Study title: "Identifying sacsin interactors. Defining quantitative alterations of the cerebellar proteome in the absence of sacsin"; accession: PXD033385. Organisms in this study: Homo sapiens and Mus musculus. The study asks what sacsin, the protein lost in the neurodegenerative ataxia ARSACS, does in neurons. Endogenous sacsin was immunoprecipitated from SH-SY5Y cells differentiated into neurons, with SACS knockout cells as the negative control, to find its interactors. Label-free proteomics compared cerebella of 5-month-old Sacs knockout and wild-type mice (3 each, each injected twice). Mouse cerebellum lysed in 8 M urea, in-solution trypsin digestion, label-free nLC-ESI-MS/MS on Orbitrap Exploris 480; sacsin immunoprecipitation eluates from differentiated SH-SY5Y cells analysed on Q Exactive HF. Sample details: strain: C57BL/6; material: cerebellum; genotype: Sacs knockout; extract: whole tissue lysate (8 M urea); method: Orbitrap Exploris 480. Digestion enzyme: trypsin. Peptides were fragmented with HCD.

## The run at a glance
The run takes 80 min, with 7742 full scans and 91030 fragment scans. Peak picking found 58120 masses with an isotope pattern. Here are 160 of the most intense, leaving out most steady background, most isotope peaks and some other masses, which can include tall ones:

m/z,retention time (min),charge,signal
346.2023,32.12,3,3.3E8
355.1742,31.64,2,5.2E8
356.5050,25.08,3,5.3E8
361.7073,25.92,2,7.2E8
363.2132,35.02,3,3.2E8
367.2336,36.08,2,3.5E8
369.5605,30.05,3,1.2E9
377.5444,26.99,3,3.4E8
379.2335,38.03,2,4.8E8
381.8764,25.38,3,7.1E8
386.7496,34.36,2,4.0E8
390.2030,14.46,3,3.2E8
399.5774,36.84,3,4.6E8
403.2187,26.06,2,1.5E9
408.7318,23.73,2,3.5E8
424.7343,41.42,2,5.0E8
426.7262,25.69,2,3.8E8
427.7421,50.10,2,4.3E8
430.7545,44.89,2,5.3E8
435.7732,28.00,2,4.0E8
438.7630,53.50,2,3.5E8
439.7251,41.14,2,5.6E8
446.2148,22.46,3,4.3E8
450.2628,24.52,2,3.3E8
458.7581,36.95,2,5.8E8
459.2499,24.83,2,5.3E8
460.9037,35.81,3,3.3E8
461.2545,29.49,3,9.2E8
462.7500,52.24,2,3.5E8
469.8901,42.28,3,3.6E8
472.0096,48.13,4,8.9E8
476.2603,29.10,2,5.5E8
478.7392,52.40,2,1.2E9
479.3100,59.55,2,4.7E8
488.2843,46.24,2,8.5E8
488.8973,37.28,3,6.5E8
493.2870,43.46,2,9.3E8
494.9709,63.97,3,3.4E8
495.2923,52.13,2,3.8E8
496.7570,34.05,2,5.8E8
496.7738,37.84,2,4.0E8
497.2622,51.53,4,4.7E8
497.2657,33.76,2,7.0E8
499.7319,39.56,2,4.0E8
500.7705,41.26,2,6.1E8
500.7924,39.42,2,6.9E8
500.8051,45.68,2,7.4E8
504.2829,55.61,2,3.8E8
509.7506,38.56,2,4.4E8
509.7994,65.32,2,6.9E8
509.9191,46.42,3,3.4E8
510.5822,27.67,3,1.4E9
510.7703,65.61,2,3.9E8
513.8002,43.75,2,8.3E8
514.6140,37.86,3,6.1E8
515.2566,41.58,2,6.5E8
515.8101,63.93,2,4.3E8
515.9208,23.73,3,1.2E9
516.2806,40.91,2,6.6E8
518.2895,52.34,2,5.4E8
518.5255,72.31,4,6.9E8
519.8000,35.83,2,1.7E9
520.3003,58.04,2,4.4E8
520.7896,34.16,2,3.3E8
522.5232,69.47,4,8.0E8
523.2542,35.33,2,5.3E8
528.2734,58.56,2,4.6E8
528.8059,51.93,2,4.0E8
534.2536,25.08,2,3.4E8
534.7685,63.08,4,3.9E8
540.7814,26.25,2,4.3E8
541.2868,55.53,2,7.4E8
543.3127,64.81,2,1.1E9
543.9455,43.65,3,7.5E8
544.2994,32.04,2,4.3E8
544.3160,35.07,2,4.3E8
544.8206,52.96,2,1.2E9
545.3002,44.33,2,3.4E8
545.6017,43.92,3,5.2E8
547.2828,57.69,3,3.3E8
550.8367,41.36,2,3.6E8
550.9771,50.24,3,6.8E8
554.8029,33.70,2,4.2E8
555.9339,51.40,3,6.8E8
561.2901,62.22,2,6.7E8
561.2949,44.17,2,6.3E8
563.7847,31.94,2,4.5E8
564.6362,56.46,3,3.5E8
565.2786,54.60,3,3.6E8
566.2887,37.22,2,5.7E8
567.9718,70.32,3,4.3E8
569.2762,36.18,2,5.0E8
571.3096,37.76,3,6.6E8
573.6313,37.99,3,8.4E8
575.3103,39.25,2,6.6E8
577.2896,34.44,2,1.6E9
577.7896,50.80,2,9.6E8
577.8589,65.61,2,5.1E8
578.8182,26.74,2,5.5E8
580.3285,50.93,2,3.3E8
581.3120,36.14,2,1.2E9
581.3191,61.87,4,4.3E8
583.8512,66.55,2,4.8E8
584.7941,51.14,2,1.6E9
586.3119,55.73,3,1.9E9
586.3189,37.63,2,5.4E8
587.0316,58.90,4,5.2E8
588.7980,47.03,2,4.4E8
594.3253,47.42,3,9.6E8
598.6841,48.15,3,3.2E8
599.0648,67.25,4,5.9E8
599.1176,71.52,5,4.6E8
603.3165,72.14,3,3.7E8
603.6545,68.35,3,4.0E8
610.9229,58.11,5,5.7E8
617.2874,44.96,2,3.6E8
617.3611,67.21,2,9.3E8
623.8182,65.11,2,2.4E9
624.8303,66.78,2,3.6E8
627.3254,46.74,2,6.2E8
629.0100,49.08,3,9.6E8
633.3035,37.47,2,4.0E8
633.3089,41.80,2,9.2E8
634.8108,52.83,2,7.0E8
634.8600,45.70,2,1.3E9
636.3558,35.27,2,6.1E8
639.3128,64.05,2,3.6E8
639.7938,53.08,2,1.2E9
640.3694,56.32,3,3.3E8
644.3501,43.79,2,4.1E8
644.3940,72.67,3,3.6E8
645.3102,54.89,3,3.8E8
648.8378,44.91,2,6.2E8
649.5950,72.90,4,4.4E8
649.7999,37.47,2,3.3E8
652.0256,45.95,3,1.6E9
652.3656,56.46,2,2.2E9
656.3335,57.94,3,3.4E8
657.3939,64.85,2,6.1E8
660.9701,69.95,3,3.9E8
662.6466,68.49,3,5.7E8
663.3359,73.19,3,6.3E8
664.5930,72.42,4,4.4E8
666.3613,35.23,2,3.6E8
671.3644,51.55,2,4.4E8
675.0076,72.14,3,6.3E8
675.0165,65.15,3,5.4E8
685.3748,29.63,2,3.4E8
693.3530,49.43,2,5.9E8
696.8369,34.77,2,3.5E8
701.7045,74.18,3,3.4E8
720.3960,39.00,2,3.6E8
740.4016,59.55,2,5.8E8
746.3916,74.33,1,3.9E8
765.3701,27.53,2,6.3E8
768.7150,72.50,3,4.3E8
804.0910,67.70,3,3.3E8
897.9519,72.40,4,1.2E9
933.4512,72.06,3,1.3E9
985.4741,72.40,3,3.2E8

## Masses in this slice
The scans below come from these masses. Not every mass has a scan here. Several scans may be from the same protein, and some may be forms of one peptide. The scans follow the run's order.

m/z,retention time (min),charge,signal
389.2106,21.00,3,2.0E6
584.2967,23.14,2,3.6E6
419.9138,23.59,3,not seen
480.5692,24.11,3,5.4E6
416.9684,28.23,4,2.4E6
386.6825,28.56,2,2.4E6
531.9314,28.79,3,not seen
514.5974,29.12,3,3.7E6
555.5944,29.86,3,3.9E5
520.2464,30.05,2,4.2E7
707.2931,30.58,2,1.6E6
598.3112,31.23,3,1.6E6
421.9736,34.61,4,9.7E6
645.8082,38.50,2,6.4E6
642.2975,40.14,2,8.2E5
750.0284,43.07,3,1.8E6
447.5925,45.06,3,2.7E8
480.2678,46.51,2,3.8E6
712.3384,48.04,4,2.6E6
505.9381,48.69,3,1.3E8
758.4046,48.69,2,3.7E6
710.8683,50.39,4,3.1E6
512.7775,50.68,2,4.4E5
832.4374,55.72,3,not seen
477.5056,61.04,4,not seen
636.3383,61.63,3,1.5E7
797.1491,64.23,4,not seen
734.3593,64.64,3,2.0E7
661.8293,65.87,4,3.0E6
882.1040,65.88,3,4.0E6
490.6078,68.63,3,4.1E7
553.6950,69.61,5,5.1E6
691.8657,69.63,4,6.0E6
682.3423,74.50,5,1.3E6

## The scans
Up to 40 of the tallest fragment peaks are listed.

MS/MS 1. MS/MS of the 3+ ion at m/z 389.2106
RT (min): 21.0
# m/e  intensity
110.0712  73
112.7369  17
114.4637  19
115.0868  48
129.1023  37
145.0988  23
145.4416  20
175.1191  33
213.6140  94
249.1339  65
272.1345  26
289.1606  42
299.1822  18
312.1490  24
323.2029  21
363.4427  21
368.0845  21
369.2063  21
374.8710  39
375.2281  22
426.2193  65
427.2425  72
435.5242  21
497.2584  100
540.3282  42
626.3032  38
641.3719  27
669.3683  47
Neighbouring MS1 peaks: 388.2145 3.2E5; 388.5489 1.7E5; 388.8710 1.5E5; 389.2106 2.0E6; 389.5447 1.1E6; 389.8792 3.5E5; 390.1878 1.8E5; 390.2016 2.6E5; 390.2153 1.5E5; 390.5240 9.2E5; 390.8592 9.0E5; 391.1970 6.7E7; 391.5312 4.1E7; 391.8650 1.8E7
Interpreted peaks: 175.1191 = y1 +R, 289.1606 = y2 +N, 426.2193 = y3 +H, 213.6140 = y3^2, 497.2584 = y4 +A, 249.1339 = y4^2, 626.3032 = y5 +E, 299.1822 = b2 +[Carbamyl]-VR, 427.2425 = b3 +Q, 540.3282 = b4 +L, 669.3683 = b5 +E, 272.1345 = y2-NH3, 115.0868 = a1, 641.3719 = a5, 110.0712 = imm. H
Candidates, best first: {"[Carbamyl]-VRQLEAHNR": "very likely"}

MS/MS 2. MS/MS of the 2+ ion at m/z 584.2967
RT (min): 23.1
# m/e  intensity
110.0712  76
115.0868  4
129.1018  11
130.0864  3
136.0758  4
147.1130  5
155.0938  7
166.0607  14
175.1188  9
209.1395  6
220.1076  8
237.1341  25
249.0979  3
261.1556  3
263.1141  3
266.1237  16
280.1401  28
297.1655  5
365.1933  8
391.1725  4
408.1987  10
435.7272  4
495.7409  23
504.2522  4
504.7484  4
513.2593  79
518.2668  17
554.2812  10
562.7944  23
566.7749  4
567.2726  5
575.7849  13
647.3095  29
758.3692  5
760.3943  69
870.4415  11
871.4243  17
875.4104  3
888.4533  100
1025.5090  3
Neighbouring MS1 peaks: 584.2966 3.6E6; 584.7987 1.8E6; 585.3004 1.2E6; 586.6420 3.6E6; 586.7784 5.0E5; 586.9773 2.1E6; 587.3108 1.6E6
Interpreted peaks: 175.1188 = y1 +R, 518.2668 = y4 +TQN, 647.3095 = y5 +E, 760.3943 = y6 +L, 888.4533 = y7 +Q, 1025.5090 = y8 +H, 513.2593 = y8^2, 280.1401 = b2 +[Carbamyl]-VH, 408.1987 = b3 +Q, 870.4415 = y7-H2O, 871.4243 = y7-NH3, 435.7272 = y7-H2O^2, 504.7484 = y8-NH3^2, 391.1725 = b3-NH3, 504.2522 = b4-NH3, 115.0868 = a1, 575.7849 = precursor-NH3^2, 266.1237 = int. HQ, 110.0712 = imm. H
Candidates, best first: {"[Carbamyl]-VHQLETQNR": "very likely"}

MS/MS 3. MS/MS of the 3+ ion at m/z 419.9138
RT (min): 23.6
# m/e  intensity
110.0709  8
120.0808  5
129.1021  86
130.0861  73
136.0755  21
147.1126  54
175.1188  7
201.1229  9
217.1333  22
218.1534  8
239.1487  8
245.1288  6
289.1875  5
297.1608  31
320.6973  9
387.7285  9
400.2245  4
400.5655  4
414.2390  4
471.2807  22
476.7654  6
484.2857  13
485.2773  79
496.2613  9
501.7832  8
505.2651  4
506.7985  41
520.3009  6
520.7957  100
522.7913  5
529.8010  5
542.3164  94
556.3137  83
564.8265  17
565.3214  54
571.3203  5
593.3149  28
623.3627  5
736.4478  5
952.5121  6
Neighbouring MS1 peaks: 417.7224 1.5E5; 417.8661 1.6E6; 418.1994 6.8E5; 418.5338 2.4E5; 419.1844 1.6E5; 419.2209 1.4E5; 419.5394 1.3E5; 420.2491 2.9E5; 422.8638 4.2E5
Interpreted peaks: 147.1126 = y1 +K, 218.1534 = y2 +A, 289.1875 = y3 +A, 505.2651 = y5 +SE, 387.7285 = y7^2 +RL, 297.1608 = y8^3 +D, 501.7832 = y9^2 +L, 484.2857 = b4, 320.6973 = b5^2 +R, 485.2773 = b8^2 +LSE, 520.7957 = b9^2 +A, 556.3137 = b10^2 +A, 129.1021 = y1-H2O, 130.0861 = y1-NH3, 201.1229 = y2-NH3, 400.2245 = y4-H2O, 571.3203 = y10-NH3^2, 239.1487 = b2-NH3, 120.0808 = b2-NH3^2, 623.3627 = b5-NH3, 736.4478 = b6-NH3, 952.5121 = b8-NH3, 476.7654 = b8-NH3^2, 414.2390 = precursor-NH3^3
Candidates, best first: {"VRLDRLSEAAK": "near certain"}

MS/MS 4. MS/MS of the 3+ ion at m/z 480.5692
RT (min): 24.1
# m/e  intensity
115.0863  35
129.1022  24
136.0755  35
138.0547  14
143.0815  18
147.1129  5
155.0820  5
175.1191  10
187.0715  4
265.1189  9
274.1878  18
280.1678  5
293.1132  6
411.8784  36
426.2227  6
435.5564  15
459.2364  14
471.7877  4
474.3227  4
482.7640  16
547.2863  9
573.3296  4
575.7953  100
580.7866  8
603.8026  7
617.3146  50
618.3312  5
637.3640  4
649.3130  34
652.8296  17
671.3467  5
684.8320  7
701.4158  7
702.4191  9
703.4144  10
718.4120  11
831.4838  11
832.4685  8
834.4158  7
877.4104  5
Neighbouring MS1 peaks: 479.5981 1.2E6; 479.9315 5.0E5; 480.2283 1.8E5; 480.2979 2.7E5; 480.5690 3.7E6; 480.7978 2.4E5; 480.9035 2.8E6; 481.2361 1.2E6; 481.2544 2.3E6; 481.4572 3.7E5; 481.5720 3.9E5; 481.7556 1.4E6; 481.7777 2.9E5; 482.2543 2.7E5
Interpreted peaks: 175.1191 = y1 +R, 274.1878 = y2 +V, 280.1678 = y4^2 +RE, 426.2227 = y6^2 +YE, 482.7640 = y7^2 +L, 547.2863 = y8^2 +E, 575.7953 = y9^2 +G, 649.3130 = y10^2 +M[Oxidation], 684.8320 = y11^2 +A, 143.0815 = b2 +AA, 671.3467 = y5-NH3, 834.4158 = y6-NH3, 617.3146 = y10-CH4SO^2, 652.8296 = y11-CH4SO^2, 115.0863 = a2, 459.2364 = precursor-CH4SO^3, 187.0715 = int. GE, 265.1189 = int. YE-CO, 293.1132 = int. YE, 136.0755 = imm. Y
Candidates, best first: {"AAM[Oxidation]GELYEREVR": "near certain"}

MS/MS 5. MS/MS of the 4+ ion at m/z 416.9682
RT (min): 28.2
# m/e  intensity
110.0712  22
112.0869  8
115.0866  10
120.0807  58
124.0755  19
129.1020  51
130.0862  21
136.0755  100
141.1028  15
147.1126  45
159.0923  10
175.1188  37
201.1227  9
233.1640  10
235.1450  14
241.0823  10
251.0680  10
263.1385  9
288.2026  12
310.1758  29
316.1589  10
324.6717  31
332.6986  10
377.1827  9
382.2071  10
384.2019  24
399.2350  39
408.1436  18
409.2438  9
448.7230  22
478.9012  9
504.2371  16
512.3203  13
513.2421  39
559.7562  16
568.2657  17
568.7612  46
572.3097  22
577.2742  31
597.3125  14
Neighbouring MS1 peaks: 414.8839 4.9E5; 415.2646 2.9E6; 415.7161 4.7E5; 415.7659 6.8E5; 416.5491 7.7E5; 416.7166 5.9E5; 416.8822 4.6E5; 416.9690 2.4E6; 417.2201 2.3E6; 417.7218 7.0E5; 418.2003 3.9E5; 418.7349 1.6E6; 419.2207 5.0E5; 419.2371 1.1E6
Interpreted peaks: 175.1188 = y1 +R, 332.6986 = y5^2, 384.2019 = y6^2 +C, 448.7230 = y7^2 +E, 513.2421 = y8^2 +E, 577.2742 = y9^2 +Q, 399.2350 = b4, 512.3203 = b5 +L, 504.2371 = y8-H2O^2, 568.2657 = y9-H2O^2, 568.7612 = y9-NH3^2, 382.2071 = b4-NH3, 112.0869 = imm. R-NH3, 136.0755 = imm. Y
Candidates, best first: {"KAQALQEECGYLRR": "near certain"}

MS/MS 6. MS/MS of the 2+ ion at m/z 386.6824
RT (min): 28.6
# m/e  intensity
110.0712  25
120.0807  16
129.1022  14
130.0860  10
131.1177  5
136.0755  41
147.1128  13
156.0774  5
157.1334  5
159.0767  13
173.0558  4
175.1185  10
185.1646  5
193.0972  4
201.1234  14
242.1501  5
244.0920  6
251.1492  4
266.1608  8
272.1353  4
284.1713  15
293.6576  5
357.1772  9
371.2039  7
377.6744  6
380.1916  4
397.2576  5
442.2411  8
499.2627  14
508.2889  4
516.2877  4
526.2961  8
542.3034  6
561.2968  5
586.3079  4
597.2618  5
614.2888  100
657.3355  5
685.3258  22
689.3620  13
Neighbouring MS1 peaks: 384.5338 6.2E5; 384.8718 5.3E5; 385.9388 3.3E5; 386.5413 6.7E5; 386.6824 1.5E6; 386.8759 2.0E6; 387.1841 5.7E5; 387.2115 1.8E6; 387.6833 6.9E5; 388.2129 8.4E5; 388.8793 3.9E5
Interpreted peaks: 175.1185 = y1 +R, 657.3355 = y6, 173.0558 = b2 +DG, 377.6744 = precursor-H2O^2
Candidates, best first: {"DGPAEQR": "long shot", "DGGAEAPR": "long shot"}

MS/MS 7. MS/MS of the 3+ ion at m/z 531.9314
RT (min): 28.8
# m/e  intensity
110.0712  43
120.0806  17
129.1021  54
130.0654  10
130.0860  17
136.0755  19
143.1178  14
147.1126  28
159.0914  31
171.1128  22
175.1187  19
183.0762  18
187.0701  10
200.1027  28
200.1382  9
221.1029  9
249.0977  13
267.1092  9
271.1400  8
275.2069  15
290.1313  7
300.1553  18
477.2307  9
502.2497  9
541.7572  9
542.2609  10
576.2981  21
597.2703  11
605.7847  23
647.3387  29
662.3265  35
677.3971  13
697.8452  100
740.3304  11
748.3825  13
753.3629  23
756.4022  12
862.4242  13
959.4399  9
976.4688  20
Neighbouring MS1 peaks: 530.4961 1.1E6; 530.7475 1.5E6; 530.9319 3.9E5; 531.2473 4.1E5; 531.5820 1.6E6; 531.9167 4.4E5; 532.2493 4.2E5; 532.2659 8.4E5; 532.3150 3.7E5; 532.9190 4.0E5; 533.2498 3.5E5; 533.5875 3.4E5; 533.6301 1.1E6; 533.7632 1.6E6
Interpreted peaks: 175.1187 = y1 +R, 477.2307 = y7^2, 541.7572 = y8^2 +E, 605.7847 = y9^2 +Q, 662.3265 = y10^2 +L, 697.8452 = y11^2 +A, 200.1027 = b2 +AQ, 271.1400 = b3 +A, 597.2703 = y9-NH3^2, 753.3629 = y12-NH3^2, 183.0762 = b2-NH3, 136.0755 = imm. Y, 542.2609 = y8^2 isotope
Candidates, best first: {"AQALQEEC[Carbamidomethyl]GYLRR": "near certain"}

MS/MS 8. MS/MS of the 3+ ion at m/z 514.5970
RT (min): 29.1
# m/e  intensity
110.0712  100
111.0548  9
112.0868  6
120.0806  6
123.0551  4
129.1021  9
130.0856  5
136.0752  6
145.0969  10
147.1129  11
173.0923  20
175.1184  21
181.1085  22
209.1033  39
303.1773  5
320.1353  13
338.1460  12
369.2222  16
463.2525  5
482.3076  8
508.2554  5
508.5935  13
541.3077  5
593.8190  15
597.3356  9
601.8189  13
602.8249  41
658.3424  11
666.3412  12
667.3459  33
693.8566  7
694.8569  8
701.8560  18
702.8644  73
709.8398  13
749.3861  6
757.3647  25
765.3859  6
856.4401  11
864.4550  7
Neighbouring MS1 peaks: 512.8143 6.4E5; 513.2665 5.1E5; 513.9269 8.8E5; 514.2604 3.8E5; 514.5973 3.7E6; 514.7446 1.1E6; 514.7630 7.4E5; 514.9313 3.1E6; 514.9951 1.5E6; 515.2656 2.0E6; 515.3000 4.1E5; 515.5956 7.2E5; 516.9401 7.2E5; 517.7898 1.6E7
Interpreted peaks: 175.1184 = y1 +R, 303.1773 = y2 +Q, 749.3861 = y6, 602.8249 = y10^2, 667.3459 = y11^2 +E, 702.8644 = y12^2 +A, 209.1033 = b2 +HA, 338.1460 = b3 +E, 593.8190 = y10-H2O^2, 658.3424 = y11-H2O^2, 693.8566 = y12-H2O^2, 320.1353 = b3-H2O, 181.1085 = a2, 508.5935 = precursor-H2O^3, 110.0712 = imm. H, 112.0868 = imm. R-NH3, 120.0806 = imm. F
Candidates, best first: {"HAEP[Oxidation]SRVGELFQR": "long shot"}

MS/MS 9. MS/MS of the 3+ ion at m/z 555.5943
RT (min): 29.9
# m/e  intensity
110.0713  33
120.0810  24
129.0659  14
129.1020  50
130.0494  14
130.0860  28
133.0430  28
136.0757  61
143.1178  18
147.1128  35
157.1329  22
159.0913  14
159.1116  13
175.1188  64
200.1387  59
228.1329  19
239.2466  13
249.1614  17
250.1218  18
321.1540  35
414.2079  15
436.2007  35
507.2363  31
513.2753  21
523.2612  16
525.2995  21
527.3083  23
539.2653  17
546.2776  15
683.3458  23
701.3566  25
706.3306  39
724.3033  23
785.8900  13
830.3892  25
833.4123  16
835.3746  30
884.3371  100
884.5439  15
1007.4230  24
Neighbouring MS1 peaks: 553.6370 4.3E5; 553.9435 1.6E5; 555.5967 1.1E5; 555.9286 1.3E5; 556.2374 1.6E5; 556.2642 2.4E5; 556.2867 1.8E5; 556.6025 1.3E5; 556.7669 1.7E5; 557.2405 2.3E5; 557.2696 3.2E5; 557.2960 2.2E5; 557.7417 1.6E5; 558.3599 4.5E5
Interpreted peaks: 147.1128 = y1 +K, 250.1218 = y2 +C, 436.2007 = y3 +W, 507.2363 = y4 +A, 706.3306 = y6 +AQ, 835.3746 = y7 +E, 414.2079 = b3 +ERQ, 513.2753 = b4 +V, 701.3566 = b6 +ST, 830.3892 = b7 +E, 129.1020 = y1-H2O, 130.0860 = y1-NH3, 683.3458 = b6-H2O, 159.0913 = imm. W
Candidates, best first: {"ERQVSTEEAQAWCK": "near certain"}

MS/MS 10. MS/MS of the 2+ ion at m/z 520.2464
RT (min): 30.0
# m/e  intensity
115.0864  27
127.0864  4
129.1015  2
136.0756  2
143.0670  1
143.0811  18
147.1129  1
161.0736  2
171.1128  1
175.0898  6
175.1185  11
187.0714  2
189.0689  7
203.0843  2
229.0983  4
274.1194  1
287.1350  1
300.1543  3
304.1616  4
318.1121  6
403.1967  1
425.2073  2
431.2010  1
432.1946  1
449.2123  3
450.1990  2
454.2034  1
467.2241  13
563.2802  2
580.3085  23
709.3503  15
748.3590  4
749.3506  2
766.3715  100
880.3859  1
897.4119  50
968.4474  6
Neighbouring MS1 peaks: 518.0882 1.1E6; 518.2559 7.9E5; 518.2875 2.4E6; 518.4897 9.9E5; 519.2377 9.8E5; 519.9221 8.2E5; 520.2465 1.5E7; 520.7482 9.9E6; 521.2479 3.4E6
Relative to scan 4, the neutral mass is about 400.21 Da lighter. Recurring here: that scan's b2 and y1. Shifted by that mass, divided by the ion's charge: that scan's y10^2 to 449.2123 (y7^2 here).
Interpreted peaks: 175.1185 = y1 +R, 304.1616 = y2 +E, 467.2241 = y3 +Y, 580.3085 = y4 +L, 709.3503 = y5 +E, 766.3715 = y6 +G, 897.4119 = y7 +M, 449.2123 = y7^2, 968.4474 = y8 +A, 143.0811 = b2 +AA, 274.1194 = b3 +M, 287.1350 = y2-NH3, 450.1990 = y3-NH3, 563.2802 = y4-NH3, 748.3590 = y6-H2O, 749.3506 = y6-NH3, 880.3859 = y7-NH3, 115.0864 = a2, 161.0736 = int. MG-CO, 175.0898 = int. AM-CO, 187.0714 = int. GE, 189.0689 = int. MG, 203.0843 = int. AM, 300.1543 = int. GEL, 318.1121 = int. MGE, 136.0756 = imm. Y
Candidates, best first: {"AAMGELYER": "near certain"}

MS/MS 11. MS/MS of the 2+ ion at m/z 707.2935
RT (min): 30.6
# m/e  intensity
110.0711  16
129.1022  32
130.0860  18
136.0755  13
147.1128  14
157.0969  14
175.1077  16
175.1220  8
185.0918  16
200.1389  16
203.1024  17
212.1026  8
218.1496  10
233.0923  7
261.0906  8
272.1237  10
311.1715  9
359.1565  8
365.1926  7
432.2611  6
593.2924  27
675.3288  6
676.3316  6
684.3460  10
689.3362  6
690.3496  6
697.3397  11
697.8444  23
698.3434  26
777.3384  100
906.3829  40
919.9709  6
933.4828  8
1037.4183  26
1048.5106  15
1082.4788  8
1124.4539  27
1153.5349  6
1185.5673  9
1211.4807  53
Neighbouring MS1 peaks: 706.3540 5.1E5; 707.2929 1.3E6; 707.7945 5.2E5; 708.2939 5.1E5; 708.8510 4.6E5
Interpreted peaks: 175.1220 = y1 +R, 777.3384 = y6, 906.3829 = y7 +E, 1037.4183 = y8 +M, 1124.4539 = y9 +S, 1211.4807 = y10 +S, 203.1024 = b2 +TT, 185.0918 = b2-H2O, 272.1237 = b3-H2O, 359.1565 = b4-H2O, 175.1077 = a2, 212.1026 = int. PN, 261.0906 = int. ME
Candidates, best first: {"TTSSMEPNEMMR": "near certain"}
Looks chimeric with: NIHDTSDLDAIAK/2 at m/z 706.85, with 147.1128 = y1, 218.1496 = y2, 365.1926 = b3, 933.4828 = y9, 1048.5106 = y10, 1082.4788 = b10, 1185.5673 = y11

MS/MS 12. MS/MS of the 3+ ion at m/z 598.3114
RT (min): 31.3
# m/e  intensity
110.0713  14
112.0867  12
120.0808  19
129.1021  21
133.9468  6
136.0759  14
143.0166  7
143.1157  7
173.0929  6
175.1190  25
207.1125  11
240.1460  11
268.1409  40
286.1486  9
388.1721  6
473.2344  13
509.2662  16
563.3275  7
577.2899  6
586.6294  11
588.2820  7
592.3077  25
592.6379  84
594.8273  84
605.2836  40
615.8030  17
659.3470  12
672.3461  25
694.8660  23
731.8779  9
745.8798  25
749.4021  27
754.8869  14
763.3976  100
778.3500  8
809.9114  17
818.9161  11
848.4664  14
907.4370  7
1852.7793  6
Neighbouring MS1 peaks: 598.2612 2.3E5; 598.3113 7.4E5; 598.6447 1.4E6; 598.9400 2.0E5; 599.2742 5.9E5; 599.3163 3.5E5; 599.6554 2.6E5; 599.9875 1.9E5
Interpreted peaks: 175.1190 = y1 +R, 563.3275 = y4 +LFQ, 749.4021 = y6 +GE, 848.4664 = y7 +V, 594.8273 = y10^2 +PSR, 659.3470 = y11^2 +E, 694.8660 = y12^2 +A, 763.3976 = y13^2 +H, 509.2662 = y13^3, 268.1409 = b2 +[Gln->pyro-Glu]-QR, 605.2836 = b5 +HAE, 473.2344 = b8^2 +PSR, 615.8030 = b11^2 +VGE, 672.3461 = b12^2 +L, 745.8798 = b13^2 +F, 809.9114 = b14^2 +Q, 286.1486 = y2-NH3, 754.8869 = y13-NH3^2, 388.1721 = b3-NH3, 240.1460 = a2, 592.3077 = precursor-H2O^3, 592.6379 = precursor-NH3^3, 110.0713 = imm. H, 112.0867 = imm. R-NH3, 120.0808 = imm. F
Candidates, best first: {"[Gln->pyro-Glu]-QRHAEPSRVGELFQR": "near certain"}

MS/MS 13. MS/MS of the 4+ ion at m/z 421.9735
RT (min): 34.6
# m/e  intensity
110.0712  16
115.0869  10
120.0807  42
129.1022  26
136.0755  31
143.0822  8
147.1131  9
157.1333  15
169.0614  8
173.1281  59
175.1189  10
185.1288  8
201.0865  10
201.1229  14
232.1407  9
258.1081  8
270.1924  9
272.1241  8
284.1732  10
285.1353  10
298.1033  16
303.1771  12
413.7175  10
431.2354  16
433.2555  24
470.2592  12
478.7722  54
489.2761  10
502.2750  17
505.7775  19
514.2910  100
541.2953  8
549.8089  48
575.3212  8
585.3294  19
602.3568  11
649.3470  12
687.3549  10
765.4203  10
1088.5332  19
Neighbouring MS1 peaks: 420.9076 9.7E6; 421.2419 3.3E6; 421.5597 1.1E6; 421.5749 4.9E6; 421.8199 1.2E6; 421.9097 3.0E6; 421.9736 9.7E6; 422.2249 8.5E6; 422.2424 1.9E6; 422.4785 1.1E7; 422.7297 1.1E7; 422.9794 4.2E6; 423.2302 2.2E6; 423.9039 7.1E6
Interpreted peaks: 175.1189 = y1 +R, 232.1407 = y2 +G, 303.1771 = y3 +A, 431.2354 = y4 +Q, 687.3549 = y6 +QQ, 478.7722 = y8^2 +LR, 514.2910 = y9^2 +A, 549.8089 = y10^2 +A, 585.3294 = y11^2 +A, 201.1229 = b2 +SL, 413.7175 = y7-NH3^2, 470.2592 = y8-NH3^2, 505.7775 = y9-NH3^2, 541.2953 = y10-NH3^2, 173.1281 = a2, 115.0869 = int. AA-CO, 143.0822 = int. AA, 157.1333 = int. AL-CO, 185.1288 = int. AL, 201.0865 = int. EA, 258.1081 = int. GEA, 270.1924 = int. LR, 272.1241 = int. EAA
Candidates, best first: {"SLEGEAAALRQQQAGR": "near certain"}

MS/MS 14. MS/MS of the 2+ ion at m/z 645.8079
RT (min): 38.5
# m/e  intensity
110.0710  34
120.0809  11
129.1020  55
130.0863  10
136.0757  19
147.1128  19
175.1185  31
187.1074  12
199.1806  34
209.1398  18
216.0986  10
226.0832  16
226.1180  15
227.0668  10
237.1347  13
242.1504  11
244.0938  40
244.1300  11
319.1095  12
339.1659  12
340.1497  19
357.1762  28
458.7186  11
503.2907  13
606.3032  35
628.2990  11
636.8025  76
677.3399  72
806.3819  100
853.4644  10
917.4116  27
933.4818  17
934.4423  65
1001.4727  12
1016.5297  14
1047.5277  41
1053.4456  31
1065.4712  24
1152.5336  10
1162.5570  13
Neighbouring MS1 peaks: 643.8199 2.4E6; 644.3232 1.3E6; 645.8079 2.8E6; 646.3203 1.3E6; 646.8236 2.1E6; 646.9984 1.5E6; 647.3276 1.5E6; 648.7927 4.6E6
Interpreted peaks: 175.1185 = y1 +R, 503.2907 = y4 +SQL, 606.3032 = y5 +C, 677.3399 = y6 +A, 806.3819 = y7 +E, 934.4423 = y8 +Q, 1047.5277 = y9 +L, 1162.5570 = y10 +D, 244.0938 = b2 +QD, 357.1762 = b3 +L, 917.4116 = y8-NH3, 458.7186 = y8-H2O^2, 226.0832 = b2-H2O, 227.0668 = b2-NH3, 339.1659 = b3-H2O, 340.1497 = b3-NH3, 216.0986 = a2, 636.8025 = precursor-H2O^2, 242.1504 = int. LQ, 319.1095 = int. CSQ
Candidates, best first: {"QDLQEACSQLR": "near certain"}

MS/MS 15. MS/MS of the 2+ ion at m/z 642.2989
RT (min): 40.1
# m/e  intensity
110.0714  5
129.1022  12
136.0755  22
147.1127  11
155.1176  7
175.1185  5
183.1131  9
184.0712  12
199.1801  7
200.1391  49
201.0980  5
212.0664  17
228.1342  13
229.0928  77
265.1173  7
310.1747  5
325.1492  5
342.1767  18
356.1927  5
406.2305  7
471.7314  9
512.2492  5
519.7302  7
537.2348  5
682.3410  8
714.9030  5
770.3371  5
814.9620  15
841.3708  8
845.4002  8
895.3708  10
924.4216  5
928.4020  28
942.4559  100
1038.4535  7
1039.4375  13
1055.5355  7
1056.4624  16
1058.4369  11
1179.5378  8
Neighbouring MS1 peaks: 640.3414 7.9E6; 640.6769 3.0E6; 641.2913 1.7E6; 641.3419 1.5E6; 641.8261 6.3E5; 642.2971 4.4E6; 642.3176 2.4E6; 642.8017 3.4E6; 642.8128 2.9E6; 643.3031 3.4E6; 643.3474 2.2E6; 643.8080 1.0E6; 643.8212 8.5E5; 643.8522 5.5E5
Interpreted peaks: 147.1127 = y1 +K, 310.1747 = y2 +Y, 512.2492 = y3 +W[Oxidation], 770.3371 = y5 +EE, 841.3708 = y6 +A, 928.4020 = y7 +S, 1056.4624 = y8 +Q, 228.1342 = b2 +NL, 356.1927 = b3 +Q, 129.1022 = y1-H2O, 1038.4535 = y8-H2O, 1039.4375 = y8-NH3, 519.7302 = y8-H2O^2, 200.1391 = a2, 136.0755 = imm. Y
Candidates, best first: {"NLQSAEEW[Oxidation]YK": "likely"}

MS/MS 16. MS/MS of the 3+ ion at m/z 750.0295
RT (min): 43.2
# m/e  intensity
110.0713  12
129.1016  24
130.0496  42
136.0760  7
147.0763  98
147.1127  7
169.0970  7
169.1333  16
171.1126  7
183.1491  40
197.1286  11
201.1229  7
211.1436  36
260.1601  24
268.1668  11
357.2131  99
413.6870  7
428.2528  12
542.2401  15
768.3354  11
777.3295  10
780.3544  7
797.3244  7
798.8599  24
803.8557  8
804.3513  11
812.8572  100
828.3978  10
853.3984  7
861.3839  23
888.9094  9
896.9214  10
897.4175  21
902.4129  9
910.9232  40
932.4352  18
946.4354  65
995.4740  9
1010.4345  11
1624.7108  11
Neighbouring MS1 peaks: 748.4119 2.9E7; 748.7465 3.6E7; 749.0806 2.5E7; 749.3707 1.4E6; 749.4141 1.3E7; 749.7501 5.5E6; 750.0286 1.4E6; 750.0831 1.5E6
Interpreted peaks: 147.0763 = y1 +Q, 260.1601 = y2 +L, 357.2131 = y3 +P, 428.2528 = y4 +A, 828.3978 = b7, 1624.7108 = b14, 812.8572 = b14^2, 861.3839 = b15^2 +P, 910.9232 = b16^2 +V, 946.4354 = b17^2 +A, 130.0496 = y1-NH3, 768.3354 = b13-H2O^2, 803.8557 = b14-H2O^2, 804.3513 = b14-NH3^2, 902.4129 = b16-NH3^2, 169.0970 = int. AP, 169.1333 = int. PV-CO, 171.1126 = int. VA, 183.1491 = int. PL-CO, 197.1286 = int. PV, 211.1436 = int. PL, 268.1668 = int. APV, 110.0713 = imm. H
Candidates, best first: {"DGKWQNVHFHC[Carbamidomethyl]SGAPVAPLQ": "very likely"}

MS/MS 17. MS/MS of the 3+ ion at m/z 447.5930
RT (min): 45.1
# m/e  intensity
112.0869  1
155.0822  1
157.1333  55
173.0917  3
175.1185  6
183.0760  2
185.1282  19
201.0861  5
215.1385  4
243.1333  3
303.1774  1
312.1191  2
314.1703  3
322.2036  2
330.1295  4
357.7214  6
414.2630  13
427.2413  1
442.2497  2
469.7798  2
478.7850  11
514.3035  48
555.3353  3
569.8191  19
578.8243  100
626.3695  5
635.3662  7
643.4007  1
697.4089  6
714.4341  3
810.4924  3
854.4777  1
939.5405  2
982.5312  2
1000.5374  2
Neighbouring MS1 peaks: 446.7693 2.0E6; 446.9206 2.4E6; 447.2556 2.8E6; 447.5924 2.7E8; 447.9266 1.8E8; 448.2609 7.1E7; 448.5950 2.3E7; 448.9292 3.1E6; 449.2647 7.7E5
Interpreted peaks: 175.1185 = y1 +R, 303.1774 = y2 +Q, 643.4007 = y5 +ALR, 322.2036 = y5^2, 714.4341 = y6 +A, 357.7214 = y6^2, 414.2630 = y7^2 +L, 478.7850 = y8^2 +E, 514.3035 = y9^2 +A, 578.8243 = y10^2 +E, 635.3662 = y11^2 +L, 185.1282 = b2 +AL, 314.1703 = b3 +E, 442.2497 = y3-NH3, 555.3353 = y4-NH3, 626.3695 = y5-NH3, 697.4089 = y6-NH3, 810.4924 = y7-NH3, 939.5405 = y8-NH3, 469.7798 = y8-H2O^2, 569.8191 = y10-H2O^2, 157.1333 = a2, 173.0917 = int. EA-CO, 183.0760 = int. EA-H2O, 201.0861 = int. EA, 215.1385 = int. LE-CO, 243.1333 = int. LE, 312.1191 = int. EAE-H2O, 330.1295 = int. EAE, 112.0869 = imm. R-NH3
Candidates, best first: {"ALEAELAALRQR": "near certain"}

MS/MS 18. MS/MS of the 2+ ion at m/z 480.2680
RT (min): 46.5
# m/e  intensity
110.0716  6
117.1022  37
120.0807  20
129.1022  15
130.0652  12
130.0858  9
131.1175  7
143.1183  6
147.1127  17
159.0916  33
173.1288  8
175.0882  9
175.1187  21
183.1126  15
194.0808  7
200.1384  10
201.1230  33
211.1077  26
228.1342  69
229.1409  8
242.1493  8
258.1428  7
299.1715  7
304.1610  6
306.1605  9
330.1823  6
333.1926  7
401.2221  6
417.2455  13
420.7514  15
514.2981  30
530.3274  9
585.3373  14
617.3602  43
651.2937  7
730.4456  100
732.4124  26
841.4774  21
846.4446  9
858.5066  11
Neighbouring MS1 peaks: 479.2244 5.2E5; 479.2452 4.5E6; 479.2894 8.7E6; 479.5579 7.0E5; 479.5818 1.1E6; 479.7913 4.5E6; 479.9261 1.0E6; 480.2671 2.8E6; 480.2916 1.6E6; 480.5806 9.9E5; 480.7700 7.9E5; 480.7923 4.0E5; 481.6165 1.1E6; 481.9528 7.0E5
Interpreted peaks: 175.1187 = y1 +R, 304.1610 = y2 +E, 417.2455 = y3 +L, 514.2981 = y4 +P, 585.3373 = y5 +A, 846.4446 = y7 +NF, 228.1342 = b2 +LN, 211.1077 = b2-NH3, 200.1384 = a2, 120.0807 = imm. F
Candidates, best first: {"LNFAPLER": "near certain"}
Looks chimeric with: VQLSLLER/2 at m/z 479.29, with 530.3274 = y4, 617.3602 = y5, 730.4456 = y6, 858.5066 = y7

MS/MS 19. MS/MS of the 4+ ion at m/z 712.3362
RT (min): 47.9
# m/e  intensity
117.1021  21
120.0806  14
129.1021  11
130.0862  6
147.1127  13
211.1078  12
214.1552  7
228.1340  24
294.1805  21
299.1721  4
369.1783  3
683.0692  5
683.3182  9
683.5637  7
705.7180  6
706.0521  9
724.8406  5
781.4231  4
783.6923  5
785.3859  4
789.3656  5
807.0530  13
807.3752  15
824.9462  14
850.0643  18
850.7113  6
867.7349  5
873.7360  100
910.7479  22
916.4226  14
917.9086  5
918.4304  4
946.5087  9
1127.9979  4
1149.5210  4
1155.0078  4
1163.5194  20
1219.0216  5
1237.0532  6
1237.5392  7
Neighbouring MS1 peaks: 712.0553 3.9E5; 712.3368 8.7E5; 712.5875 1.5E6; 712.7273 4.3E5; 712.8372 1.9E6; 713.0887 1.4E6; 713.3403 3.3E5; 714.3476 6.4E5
Interpreted peaks: 147.1127 = y1 +K, 294.1805 = y2 +F, 724.8406 = y11^2, 789.3656 = y12^2 +E, 917.9086 = y14^2 +QE, 807.0530 = y19^3, 850.0643 = y20^3 +E, 873.7360 = y21^3 +A, 916.4226 = y22^3 +Q, 228.1340 = b2 +VQ, 299.1721 = b3 +A, 129.1021 = y1-H2O, 130.0862 = y1-NH3, 211.1078 = b2-NH3, 120.0806 = imm. F
Candidates, best first: {"VQAEAERLDQEEAQYQREYSEFK": "very likely"}

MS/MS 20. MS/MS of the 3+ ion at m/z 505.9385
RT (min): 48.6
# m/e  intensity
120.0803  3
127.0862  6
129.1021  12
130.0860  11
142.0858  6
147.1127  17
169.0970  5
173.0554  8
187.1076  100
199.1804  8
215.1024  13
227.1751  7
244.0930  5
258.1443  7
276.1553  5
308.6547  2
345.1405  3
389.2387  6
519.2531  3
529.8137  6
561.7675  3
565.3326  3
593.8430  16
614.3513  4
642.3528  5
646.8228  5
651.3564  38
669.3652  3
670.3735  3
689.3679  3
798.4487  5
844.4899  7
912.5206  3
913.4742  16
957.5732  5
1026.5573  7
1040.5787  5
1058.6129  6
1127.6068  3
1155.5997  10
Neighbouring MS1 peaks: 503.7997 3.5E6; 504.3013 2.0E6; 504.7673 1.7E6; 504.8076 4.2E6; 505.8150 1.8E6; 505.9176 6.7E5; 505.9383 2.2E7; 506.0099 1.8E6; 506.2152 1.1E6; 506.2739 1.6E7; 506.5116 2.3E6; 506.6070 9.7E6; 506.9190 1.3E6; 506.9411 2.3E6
Interpreted peaks: 147.1127 = y1 +K, 276.1553 = y2 +E, 389.2387 = y3 +L, 844.4899 = y7, 957.5732 = y8 +L, 1058.6129 = y9 +T, 529.8137 = y9^2, 565.3326 = y10^2 +A, 593.8430 = y11^2 +G, 651.3564 = y12^2 +D, 215.1024 = b2 +DV, 129.1021 = y1-H2O, 130.0860 = y1-NH3, 258.1443 = y2-H2O, 642.3528 = y12-H2O^2, 187.1076 = a2, 173.0554 = int. DG, 244.0930 = int. DGA, 345.1405 = int. DGAT
Candidates, best first: {"DVDGATLARLDLEK": "near certain"}

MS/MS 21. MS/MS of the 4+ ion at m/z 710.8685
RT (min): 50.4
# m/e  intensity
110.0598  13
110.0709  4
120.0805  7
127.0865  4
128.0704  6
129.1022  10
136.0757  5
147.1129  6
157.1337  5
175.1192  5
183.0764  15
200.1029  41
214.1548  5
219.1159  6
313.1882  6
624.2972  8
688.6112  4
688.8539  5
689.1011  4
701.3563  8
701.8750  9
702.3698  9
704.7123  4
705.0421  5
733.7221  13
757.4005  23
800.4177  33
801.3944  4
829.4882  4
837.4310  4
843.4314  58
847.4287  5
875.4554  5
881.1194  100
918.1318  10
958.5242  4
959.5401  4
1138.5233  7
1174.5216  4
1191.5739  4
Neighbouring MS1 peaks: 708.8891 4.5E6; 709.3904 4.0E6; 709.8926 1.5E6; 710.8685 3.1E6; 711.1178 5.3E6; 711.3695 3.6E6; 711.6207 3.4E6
Interpreted peaks: 175.1192 = y1 +R, 704.7123 = y19^3, 733.7221 = y20^3 +S, 757.4005 = y21^3 +A, 800.4177 = y22^3 +E, 843.4314 = y23^3 +E, 881.1194 = y24^3 +L, 200.1029 = b2 +AQ, 313.1882 = b3 +L, 183.0764 = b2-NH3, 624.2972 = b6-H2O, 705.0421 = y19^3 isotope
Candidates, best first: {"AQLEEASSARAQALLERDGLAEEVQR": "very likely"}

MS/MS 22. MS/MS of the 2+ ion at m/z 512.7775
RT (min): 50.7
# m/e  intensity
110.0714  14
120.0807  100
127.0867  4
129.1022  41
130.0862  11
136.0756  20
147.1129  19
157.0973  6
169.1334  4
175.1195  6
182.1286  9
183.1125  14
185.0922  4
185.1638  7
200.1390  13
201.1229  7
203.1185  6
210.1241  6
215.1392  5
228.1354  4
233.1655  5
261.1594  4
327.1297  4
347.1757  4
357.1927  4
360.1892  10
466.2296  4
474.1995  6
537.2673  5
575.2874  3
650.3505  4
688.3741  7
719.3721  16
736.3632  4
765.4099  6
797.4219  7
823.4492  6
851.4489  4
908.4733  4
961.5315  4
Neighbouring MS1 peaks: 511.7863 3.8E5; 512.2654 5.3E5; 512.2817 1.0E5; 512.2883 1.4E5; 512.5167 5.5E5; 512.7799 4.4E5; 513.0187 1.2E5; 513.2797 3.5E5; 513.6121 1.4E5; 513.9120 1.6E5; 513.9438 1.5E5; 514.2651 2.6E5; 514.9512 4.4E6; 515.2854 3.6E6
Interpreted peaks: 147.1129 = y1 +K, 466.2296 = y3 +TW[Dioxidation], 537.2673 = y4 +A, 650.3505 = y5 +L, 797.4219 = y6 +F, 228.1354 = b2 +QV, 129.1022 = y1-H2O, 130.0862 = y1-NH3, 210.1241 = b2-H2O, 357.1927 = b3-H2O, 200.1390 = a2, 233.1655 = int. FL-CO, 261.1594 = int. FL, 120.0807 = imm. F
Candidates, best first: {"QVFLATW[Dioxidation]K": "very likely"}

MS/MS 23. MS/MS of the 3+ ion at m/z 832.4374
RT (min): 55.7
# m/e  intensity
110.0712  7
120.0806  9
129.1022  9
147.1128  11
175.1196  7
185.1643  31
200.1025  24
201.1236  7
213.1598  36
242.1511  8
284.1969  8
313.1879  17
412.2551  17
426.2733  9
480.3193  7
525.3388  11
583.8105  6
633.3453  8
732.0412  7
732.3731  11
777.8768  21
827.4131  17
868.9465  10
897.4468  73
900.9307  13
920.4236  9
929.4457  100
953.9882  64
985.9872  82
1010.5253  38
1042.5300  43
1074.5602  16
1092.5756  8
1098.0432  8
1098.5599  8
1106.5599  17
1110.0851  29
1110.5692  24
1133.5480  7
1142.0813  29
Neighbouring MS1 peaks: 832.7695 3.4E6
Interpreted peaks: 175.1196 = y1 +R, 1010.5253 = y8, 583.8105 = y9^2 +R, 633.3453 = y10^2 +V, 777.8768 = y12^2 +C[Carbamidomethyl]E, 827.4131 = y13^2 +V, 900.9307 = y14^2 +M[Oxidation], 929.4457 = y15^2 +G, 985.9872 = y16^2 +L, 1042.5300 = y17^2 +L, 1106.5599 = y18^2 +Q, 1142.0813 = y19^2 +A, 213.1598 = b2 +VL, 284.1969 = b3 +A, 412.2551 = b4 +Q, 525.3388 = b5 +L, 897.4468 = y15-CH4SO^2, 953.9882 = y16-CH4SO^2, 1074.5602 = y18-CH4SO^2, 1098.0432 = y18-NH3^2, 1110.0851 = y19-CH4SO^2, 185.1643 = a2, 200.1025 = int. AQ, 242.1511 = int. QL, 313.1879 = int. LAQ, 426.2733 = int. LAQL, 110.0712 = imm. H
Candidates, best first: {"VLAQLLGM[Oxidation]VC[Carbamidomethyl]EVRPQVHPNYR": "near certain"}

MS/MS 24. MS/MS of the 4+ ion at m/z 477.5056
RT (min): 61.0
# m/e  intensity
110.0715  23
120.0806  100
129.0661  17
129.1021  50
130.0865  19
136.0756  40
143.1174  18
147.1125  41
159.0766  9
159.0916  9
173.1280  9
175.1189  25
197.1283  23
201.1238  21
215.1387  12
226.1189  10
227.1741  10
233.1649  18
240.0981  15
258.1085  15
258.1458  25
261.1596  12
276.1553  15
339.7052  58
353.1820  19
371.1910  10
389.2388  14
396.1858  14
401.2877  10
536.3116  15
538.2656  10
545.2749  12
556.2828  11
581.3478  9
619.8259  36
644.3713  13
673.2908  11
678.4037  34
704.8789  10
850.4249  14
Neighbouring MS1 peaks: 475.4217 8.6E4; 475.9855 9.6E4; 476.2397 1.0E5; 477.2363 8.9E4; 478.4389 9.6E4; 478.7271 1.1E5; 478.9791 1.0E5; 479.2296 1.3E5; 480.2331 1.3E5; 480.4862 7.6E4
Interpreted peaks: 147.1125 = y1 +K, 276.1553 = y2 +E, 389.2388 = y3 +I, 536.3116 = y4 +F, 619.8259 = y10^2, 704.8789 = y12^2 +GL, 258.1085 = b2 +EQ, 371.1910 = b3 +L, 129.1021 = y1-H2O, 130.0865 = y1-NH3, 258.1458 = y2-H2O, 240.0981 = b2-H2O, 353.1820 = b3-H2O, 538.2656 = b5-H2O, 233.1649 = int. FI-CO, 261.1596 = int. FI, 120.0806 = imm. F
Candidates, best first: {"EQLQGLNDRFAVFIEK": "near certain"}

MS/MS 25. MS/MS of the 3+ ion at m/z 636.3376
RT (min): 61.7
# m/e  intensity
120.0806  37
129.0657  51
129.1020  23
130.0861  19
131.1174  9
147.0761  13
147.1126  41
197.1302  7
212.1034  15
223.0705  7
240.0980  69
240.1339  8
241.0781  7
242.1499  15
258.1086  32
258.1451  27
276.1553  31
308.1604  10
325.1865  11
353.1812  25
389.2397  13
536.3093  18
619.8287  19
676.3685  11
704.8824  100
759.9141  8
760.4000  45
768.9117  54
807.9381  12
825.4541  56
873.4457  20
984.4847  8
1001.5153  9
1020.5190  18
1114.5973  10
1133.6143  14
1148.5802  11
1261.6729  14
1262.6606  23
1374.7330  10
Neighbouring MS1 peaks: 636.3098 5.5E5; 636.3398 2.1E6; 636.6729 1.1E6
The same neutral mass as scan 24, in a different charge state. Recurring here: that scan's b2, y1, y2, y3, y4, y10^2 and y12^2.
Interpreted peaks: 147.1126 = y1 +K, 276.1553 = y2 +E, 389.2397 = y3 +I, 536.3093 = y4 +F, 619.8287 = y10^2, 676.3685 = y11^2 +L, 704.8824 = y12^2 +G, 768.9117 = y13^2 +Q, 825.4541 = y14^2 +L, 258.1086 = b2 +EQ, 129.1020 = y1-H2O, 130.0861 = y1-NH3, 258.1451 = y2-H2O, 760.4000 = y13-NH3^2, 240.0980 = b2-H2O, 353.1812 = b3-H2O, 242.1499 = int. QL, 120.0806 = imm. F
Candidates, best first: {"EQLQGLNDRFAVFIEK": "near certain"}

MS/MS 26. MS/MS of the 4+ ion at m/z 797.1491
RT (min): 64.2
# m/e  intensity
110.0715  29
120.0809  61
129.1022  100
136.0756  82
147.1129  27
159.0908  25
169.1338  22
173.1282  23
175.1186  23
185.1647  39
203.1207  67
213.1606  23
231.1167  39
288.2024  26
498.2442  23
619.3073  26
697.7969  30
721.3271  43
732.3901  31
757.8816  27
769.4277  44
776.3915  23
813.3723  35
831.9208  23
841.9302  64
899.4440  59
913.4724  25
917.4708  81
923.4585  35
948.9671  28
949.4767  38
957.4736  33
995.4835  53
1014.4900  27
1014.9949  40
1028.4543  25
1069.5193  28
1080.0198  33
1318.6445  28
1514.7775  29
Interpreted peaks: 175.1186 = y1 +R, 288.2024 = y2 +L, 619.3073 = y5 +ESD, 732.3901 = y6 +L, 917.4708 = y8 +GQ, 831.9208 = b15^2, 913.4724 = b16^2 +Y, 899.4440 = b24^3, 1069.5193 = b19-H2O^2, 110.0715 = imm. H, 136.0756 = imm. Y
Candidates, best first: {"QILELEERHSAEVAGYQDSIGQLESDLR": "very likely"}

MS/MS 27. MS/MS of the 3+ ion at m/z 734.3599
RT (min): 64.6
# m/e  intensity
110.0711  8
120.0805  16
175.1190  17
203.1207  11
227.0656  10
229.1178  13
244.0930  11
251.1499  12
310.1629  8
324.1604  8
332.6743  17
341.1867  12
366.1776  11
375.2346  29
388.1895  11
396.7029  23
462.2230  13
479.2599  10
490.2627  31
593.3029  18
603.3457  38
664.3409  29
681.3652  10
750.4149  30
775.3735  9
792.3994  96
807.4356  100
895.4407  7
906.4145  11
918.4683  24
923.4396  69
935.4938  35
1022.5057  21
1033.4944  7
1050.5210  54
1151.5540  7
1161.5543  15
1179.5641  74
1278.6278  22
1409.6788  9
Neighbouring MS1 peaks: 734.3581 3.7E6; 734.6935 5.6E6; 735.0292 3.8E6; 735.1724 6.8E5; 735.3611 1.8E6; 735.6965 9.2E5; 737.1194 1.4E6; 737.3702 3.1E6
Interpreted peaks: 175.1190 = y1 +R, 375.2346 = y3 +SL, 490.2627 = y4 +D, 603.3457 = y5 +L, 750.4149 = y6 +F, 807.4356 = y7 +G, 935.4938 = y8 +Q, 1050.5210 = y9 +D, 1179.5641 = y10 +E, 1278.6278 = y11 +V, 1409.6788 = y12 +M, 251.1499 = b2 +LH, 366.1776 = b3 +D, 479.2599 = b4 +I, 593.3029 = b5 +N, 664.3409 = b6 +A, 332.6743 = b6^2, 792.3994 = b7 +Q, 396.7029 = b7^2, 923.4396 = b8 +M, 462.2230 = b8^2, 1022.5057 = b9 +V, 1151.5540 = b10 +E, 1033.4944 = y9-NH3, 1161.5543 = y10-H2O, 324.1604 = b6-NH3^2, 775.3735 = b7-NH3, 388.1895 = b7-NH3^2, 906.4145 = b8-NH3, 895.4407 = a8, 229.1178 = int. DI, 244.0930 = int. DQ, 110.0711 = imm. H, 120.0805 = imm. F
Candidates, best first: {"LHDINAQMVEDQGFLDSLR": "near certain"}

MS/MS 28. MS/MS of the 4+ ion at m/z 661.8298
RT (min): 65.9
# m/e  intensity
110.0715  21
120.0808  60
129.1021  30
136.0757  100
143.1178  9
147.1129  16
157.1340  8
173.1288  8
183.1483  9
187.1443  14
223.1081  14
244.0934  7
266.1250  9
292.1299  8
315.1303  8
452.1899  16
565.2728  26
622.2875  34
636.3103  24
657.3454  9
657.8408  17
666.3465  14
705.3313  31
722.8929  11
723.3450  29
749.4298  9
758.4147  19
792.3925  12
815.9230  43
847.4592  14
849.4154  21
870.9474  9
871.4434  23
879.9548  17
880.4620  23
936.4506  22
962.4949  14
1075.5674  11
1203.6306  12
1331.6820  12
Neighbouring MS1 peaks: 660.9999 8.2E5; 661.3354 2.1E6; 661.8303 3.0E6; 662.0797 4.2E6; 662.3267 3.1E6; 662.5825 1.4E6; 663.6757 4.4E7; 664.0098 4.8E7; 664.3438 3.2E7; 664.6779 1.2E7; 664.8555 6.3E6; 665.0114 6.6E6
Interpreted peaks: 147.1129 = y1 +K, 847.4592 = y7, 962.4949 = y8 +D, 1075.5674 = y9 +L, 1203.6306 = y10 +Q, 1331.6820 = y11 +Q, 666.3465 = y11^2, 722.8929 = y12^2 +I, 758.4147 = y13^2 +A, 815.9230 = y14^2 +D, 879.9548 = y15^2 +Q, 266.1250 = b2 +HQ, 452.1899 = b4 +AD, 565.2728 = b5 +I, 636.3103 = b6 +A, 723.3450 = b7 +S, 129.1021 = y1-H2O, 657.3454 = y11-H2O^2, 657.8408 = y11-NH3^2, 870.9474 = y15-H2O^2, 871.4434 = y15-NH3^2, 705.3313 = b7-H2O, 244.0934 = int. QD, 292.1299 = int. YQ, 315.1303 = int. QAD, 110.0715 = imm. H, 136.0757 = imm. Y, 880.4620 = y15^2 isotope
Candidates, best first: {"HQADIASYQDAIQQLDSELRNTK": "near certain"}

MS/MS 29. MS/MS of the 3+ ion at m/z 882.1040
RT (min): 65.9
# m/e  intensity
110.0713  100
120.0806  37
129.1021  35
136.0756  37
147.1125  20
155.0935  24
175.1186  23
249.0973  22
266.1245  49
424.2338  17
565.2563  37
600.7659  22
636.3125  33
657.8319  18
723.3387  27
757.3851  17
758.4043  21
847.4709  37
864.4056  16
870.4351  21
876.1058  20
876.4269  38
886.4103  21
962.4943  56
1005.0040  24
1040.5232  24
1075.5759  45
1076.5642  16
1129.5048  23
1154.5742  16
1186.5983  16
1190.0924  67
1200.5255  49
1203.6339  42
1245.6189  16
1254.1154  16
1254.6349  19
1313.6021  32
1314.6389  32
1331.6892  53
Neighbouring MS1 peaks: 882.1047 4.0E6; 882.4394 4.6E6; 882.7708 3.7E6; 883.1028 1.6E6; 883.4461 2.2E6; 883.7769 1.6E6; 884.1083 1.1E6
Same neutral mass as scan 28, at another charge and at about the same time. Recurring here: that scan's b7, y1, y7, y8, y9, y10, y11 and y13^2.
Interpreted peaks: 147.1125 = y1 +K, 847.4709 = y7, 424.2338 = y7^2, 962.4943 = y8 +D, 1075.5759 = y9 +L, 1203.6339 = y10 +Q, 1331.6892 = y11 +Q, 758.4043 = y13^2 +AI, 1005.0040 = y17^2, 1040.5232 = y18^2 +A, 1154.5742 = y20^2 +DI, 1190.0924 = y21^2 +A, 1254.1154 = y22^2 +Q, 266.1245 = b2 +HQ, 636.3125 = b6, 723.3387 = b7 +S, 886.4103 = b8 +Y, 1129.5048 = b10 +QD, 565.2563 = b10^2, 1200.5255 = b11 +A, 600.7659 = b11^2, 1313.6021 = b12 +I, 129.1021 = y1-H2O, 1186.5983 = y10-NH3, 1314.6389 = y11-NH3, 657.8319 = y11-NH3^2, 1245.6189 = y22-NH3^2, 249.0973 = b2-NH3, 876.1058 = precursor-H2O^3, 876.4269 = precursor-NH3^3, 110.0713 = imm. H, 136.0756 = imm. Y
Candidates, best first: {"HQADIASYQDAIQQLDSELRNTK": "near certain"}

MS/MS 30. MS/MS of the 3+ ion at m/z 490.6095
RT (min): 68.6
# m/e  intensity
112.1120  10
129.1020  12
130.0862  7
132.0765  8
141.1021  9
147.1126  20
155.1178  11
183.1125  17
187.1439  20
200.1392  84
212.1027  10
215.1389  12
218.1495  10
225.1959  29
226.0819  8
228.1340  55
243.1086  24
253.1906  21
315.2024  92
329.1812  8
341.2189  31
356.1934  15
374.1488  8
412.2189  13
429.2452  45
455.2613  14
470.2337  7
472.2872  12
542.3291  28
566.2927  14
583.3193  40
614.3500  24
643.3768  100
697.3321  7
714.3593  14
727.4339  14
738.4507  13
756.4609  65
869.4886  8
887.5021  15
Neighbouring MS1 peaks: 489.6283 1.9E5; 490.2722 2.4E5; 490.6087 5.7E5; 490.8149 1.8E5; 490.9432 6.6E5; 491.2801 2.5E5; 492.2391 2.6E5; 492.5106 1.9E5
Interpreted peaks: 147.1126 = y1 +K, 218.1495 = y2 +A, 315.2024 = y3 +P, 429.2452 = y4 +N, 542.3291 = y5 +I, 643.3768 = y6 +T, 756.4609 = y7 +L, 887.5021 = y8 +M, 228.1340 = b2 +NL, 341.2189 = b3 +I, 455.2613 = b4 +N, 583.3193 = b5 +Q, 714.3593 = b6 +M, 129.1020 = y1-H2O, 130.0862 = y1-NH3, 412.2189 = y4-NH3, 738.4507 = y7-H2O, 869.4886 = y8-H2O, 566.2927 = b5-NH3, 697.3321 = b6-NH3, 200.1392 = a2, 187.1439 = int. LT-CO, 212.1027 = int. NP, 215.1389 = int. LT, 243.1086 = int. NQ, 329.1812 = int. TIN, 356.1934 = int. INQ, 374.1488 = int. NQM
Candidates, best first: {"NLINQMLTINPAK": "near certain"}

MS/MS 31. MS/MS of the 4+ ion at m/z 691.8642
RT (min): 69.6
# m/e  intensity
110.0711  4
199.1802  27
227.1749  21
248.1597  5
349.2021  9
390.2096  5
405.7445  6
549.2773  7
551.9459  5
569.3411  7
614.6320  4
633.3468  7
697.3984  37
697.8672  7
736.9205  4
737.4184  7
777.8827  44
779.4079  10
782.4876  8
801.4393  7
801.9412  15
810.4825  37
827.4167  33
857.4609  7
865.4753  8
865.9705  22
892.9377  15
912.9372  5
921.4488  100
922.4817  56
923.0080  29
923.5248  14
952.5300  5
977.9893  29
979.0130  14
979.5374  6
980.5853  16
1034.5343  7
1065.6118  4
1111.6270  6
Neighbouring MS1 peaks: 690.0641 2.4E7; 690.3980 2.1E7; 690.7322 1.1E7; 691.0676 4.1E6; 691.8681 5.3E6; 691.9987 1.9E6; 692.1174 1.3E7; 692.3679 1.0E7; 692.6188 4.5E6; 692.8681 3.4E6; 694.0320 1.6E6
Relative to scan 23, this peptide measures about 269.14 Da heavier. Recurring here: scan 23's y10^2, y12^2 and y13^2.
Interpreted peaks: 549.2773 = y4, 633.3468 = y10^2, 697.8672 = y11^2 +E, 777.8827 = y12^2 +C[Carbamidomethyl], 827.4167 = y13^2 +V, 551.9459 = y13^3, 892.9377 = y14^2 +M, 921.4488 = y15^2 +G, 614.6320 = y15^3, 977.9893 = y16^2 +L, 1034.5343 = y17^2 +L, 569.3411 = b5, 697.3984 = b6 +Q, 349.2021 = b6^2, 810.4825 = b7 +L, 405.7445 = b7^2, 980.5853 = b9 +LG, 1111.6270 = b10 +M, 912.9372 = y15-NH3^2, 782.4876 = a7, 199.1802 = int. LL-CO, 227.1749 = int. LL, 110.0711 = imm. H
Candidates, best first: {"ERVLAQLLGMVC[Carbamidomethyl]EVRPQVHPNYR": "very likely"}

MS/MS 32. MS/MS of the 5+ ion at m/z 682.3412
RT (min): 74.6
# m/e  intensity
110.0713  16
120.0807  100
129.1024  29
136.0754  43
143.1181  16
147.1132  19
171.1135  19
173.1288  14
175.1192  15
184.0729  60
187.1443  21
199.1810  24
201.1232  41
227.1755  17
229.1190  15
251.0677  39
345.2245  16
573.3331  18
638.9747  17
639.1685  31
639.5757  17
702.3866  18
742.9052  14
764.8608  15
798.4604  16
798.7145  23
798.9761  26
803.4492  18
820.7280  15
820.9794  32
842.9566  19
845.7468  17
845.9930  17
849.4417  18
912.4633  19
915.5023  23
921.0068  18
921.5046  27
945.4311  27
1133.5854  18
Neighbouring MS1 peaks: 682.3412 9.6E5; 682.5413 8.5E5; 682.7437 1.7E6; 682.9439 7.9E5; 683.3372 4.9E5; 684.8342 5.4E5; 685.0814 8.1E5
Interpreted peaks: 175.1192 = y1 +R, 345.2245 = y3 +VA, 573.3331 = y5 +DI, 702.3866 = y6 +E, 849.4417 = y7 +F, 764.8608 = b13^2, 945.4311 = b16^2 +VFD, 110.0713 = imm. H, 120.0807 = imm. F, 136.0754 = imm. Y
Candidates, best first: {"LHDSISEEGFHYLVFDLVTGGELFEDIVAR": "toss-up"}

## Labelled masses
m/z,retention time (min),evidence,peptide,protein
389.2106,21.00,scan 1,[Carbamyl]-VRQLEAHNR,Nefh
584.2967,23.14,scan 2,[Carbamyl]-VHQLETQNR,Ina
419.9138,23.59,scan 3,VRLDRLSEAAK,Nefh
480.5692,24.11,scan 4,AAM[Oxidation]GELYEREVR,Nefh
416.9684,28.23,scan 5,KAQALQEECGYLRR,Nefh
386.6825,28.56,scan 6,DGPAEQR (only a guess),-
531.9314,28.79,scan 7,AQALQEEC[Carbamidomethyl]GYLRR,Nefh
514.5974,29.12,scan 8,HAEP[Oxidation]SRVGELFQR (only a guess),"Ina, if the peptide is right"
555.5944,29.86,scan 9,ERQVSTEEAQAWCK,Rab9a
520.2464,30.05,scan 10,AAMGELYER,Nefh
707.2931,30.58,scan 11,TTSSMEPNEMMR,Mark2
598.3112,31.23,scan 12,[Gln->pyro-Glu]-QRHAEPSRVGELFQR,Ina
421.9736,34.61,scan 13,SLEGEAAALRQQQAGR,Nefh
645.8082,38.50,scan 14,QDLQEACSQLR,Mpp3
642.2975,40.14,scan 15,NLQSAEEW[Oxidation]YK (uncertain),"Ina, if the peptide is right"
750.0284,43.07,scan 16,DGKWQNVHFHC[Carbamidomethyl]SGAPVAPLQ,Camk2b
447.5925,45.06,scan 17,ALEAELAALRQR,Ina
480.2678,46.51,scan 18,LNFAPLER,Nrdc
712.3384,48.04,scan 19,VQAEAERLDQEEAQYQREYSEFK,Becn1
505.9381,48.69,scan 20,DVDGATLARLDLEK,Ina
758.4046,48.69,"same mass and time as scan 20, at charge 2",DVDGATLARLDLEK,Ina
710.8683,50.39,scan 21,AQLEEASSARAQALLERDGLAEEVQR,Ina
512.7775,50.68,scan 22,QVFLATW[Dioxidation]K,Ap2b1
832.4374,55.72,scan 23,VLAQLLGM[Oxidation]VC[Carbamidomethyl]EVRPQVHPNYR,Atp6v1g2
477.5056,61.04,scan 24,EQLQGLNDRFAVFIEK,Ina
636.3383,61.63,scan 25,EQLQGLNDRFAVFIEK,Ina
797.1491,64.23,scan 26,QILELEERHSAEVAGYQDSIGQLESDLR,Ina
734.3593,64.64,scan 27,LHDINAQMVEDQGFLDSLR,Ap2b1
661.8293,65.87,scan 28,HQADIASYQDAIQQLDSELRNTK,Nefh
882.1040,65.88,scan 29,HQADIASYQDAIQQLDSELRNTK,Nefh
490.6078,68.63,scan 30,NLINQMLTINPAK,Camk2b (or a close relative)
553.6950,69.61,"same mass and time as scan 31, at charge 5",ERVLAQLLGMVC[Carbamidomethyl]EVRPQVHPNYR,Atp6v1g2
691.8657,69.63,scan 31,ERVLAQLLGMVC[Carbamidomethyl]EVRPQVHPNYR,Atp6v1g2
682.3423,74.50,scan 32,LHDSISEEGFHYLVFDLVTGGELFEDIVAR (uncertain),"Camk2b (or a close relative), if the peptide is right"

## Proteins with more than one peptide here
- Scans 1, 3, 4, 5, 7, 10, 13, 28 and 29: 8 peptides of Neurofilament heavy polypeptide (Nefh, P19246). These scans cover residues 113-149, 217-230, 293-303 and 351-373 of its 1090 residues.
- Scans 2, 12, 17, 20, 21, 24, 25 and 26: 7 peptides of Alpha-internexin (Ina, P46660). These scans cover residues 96-145, 152-177, 202-215 and 339-366 of its 501 residues. Scans 8 and 15 may belong here too.
- Scans 16 and 30: 2 peptides of Calcium/calmodulin-dependent protein kinase type II subunit beta (Camk2b, P28652). These scans cover residues 247-259 and 523-542 of its 542 residues. 1 of the peptides could also come from a close relative. Scan 32 may belong here too.
- Scans 22 and 27: 2 peptides of AP-2 complex subunit beta (Ap2b1, Q9DBG3). These scans cover residues 148-166 and 835-842 of its 937 residues.
- Scans 23 and 31: 2 peptides of V-type proton ATPase subunit G 2 (Atp6v1g2, Q9WTT4). These scans cover residues 93-115 of its 118 residues.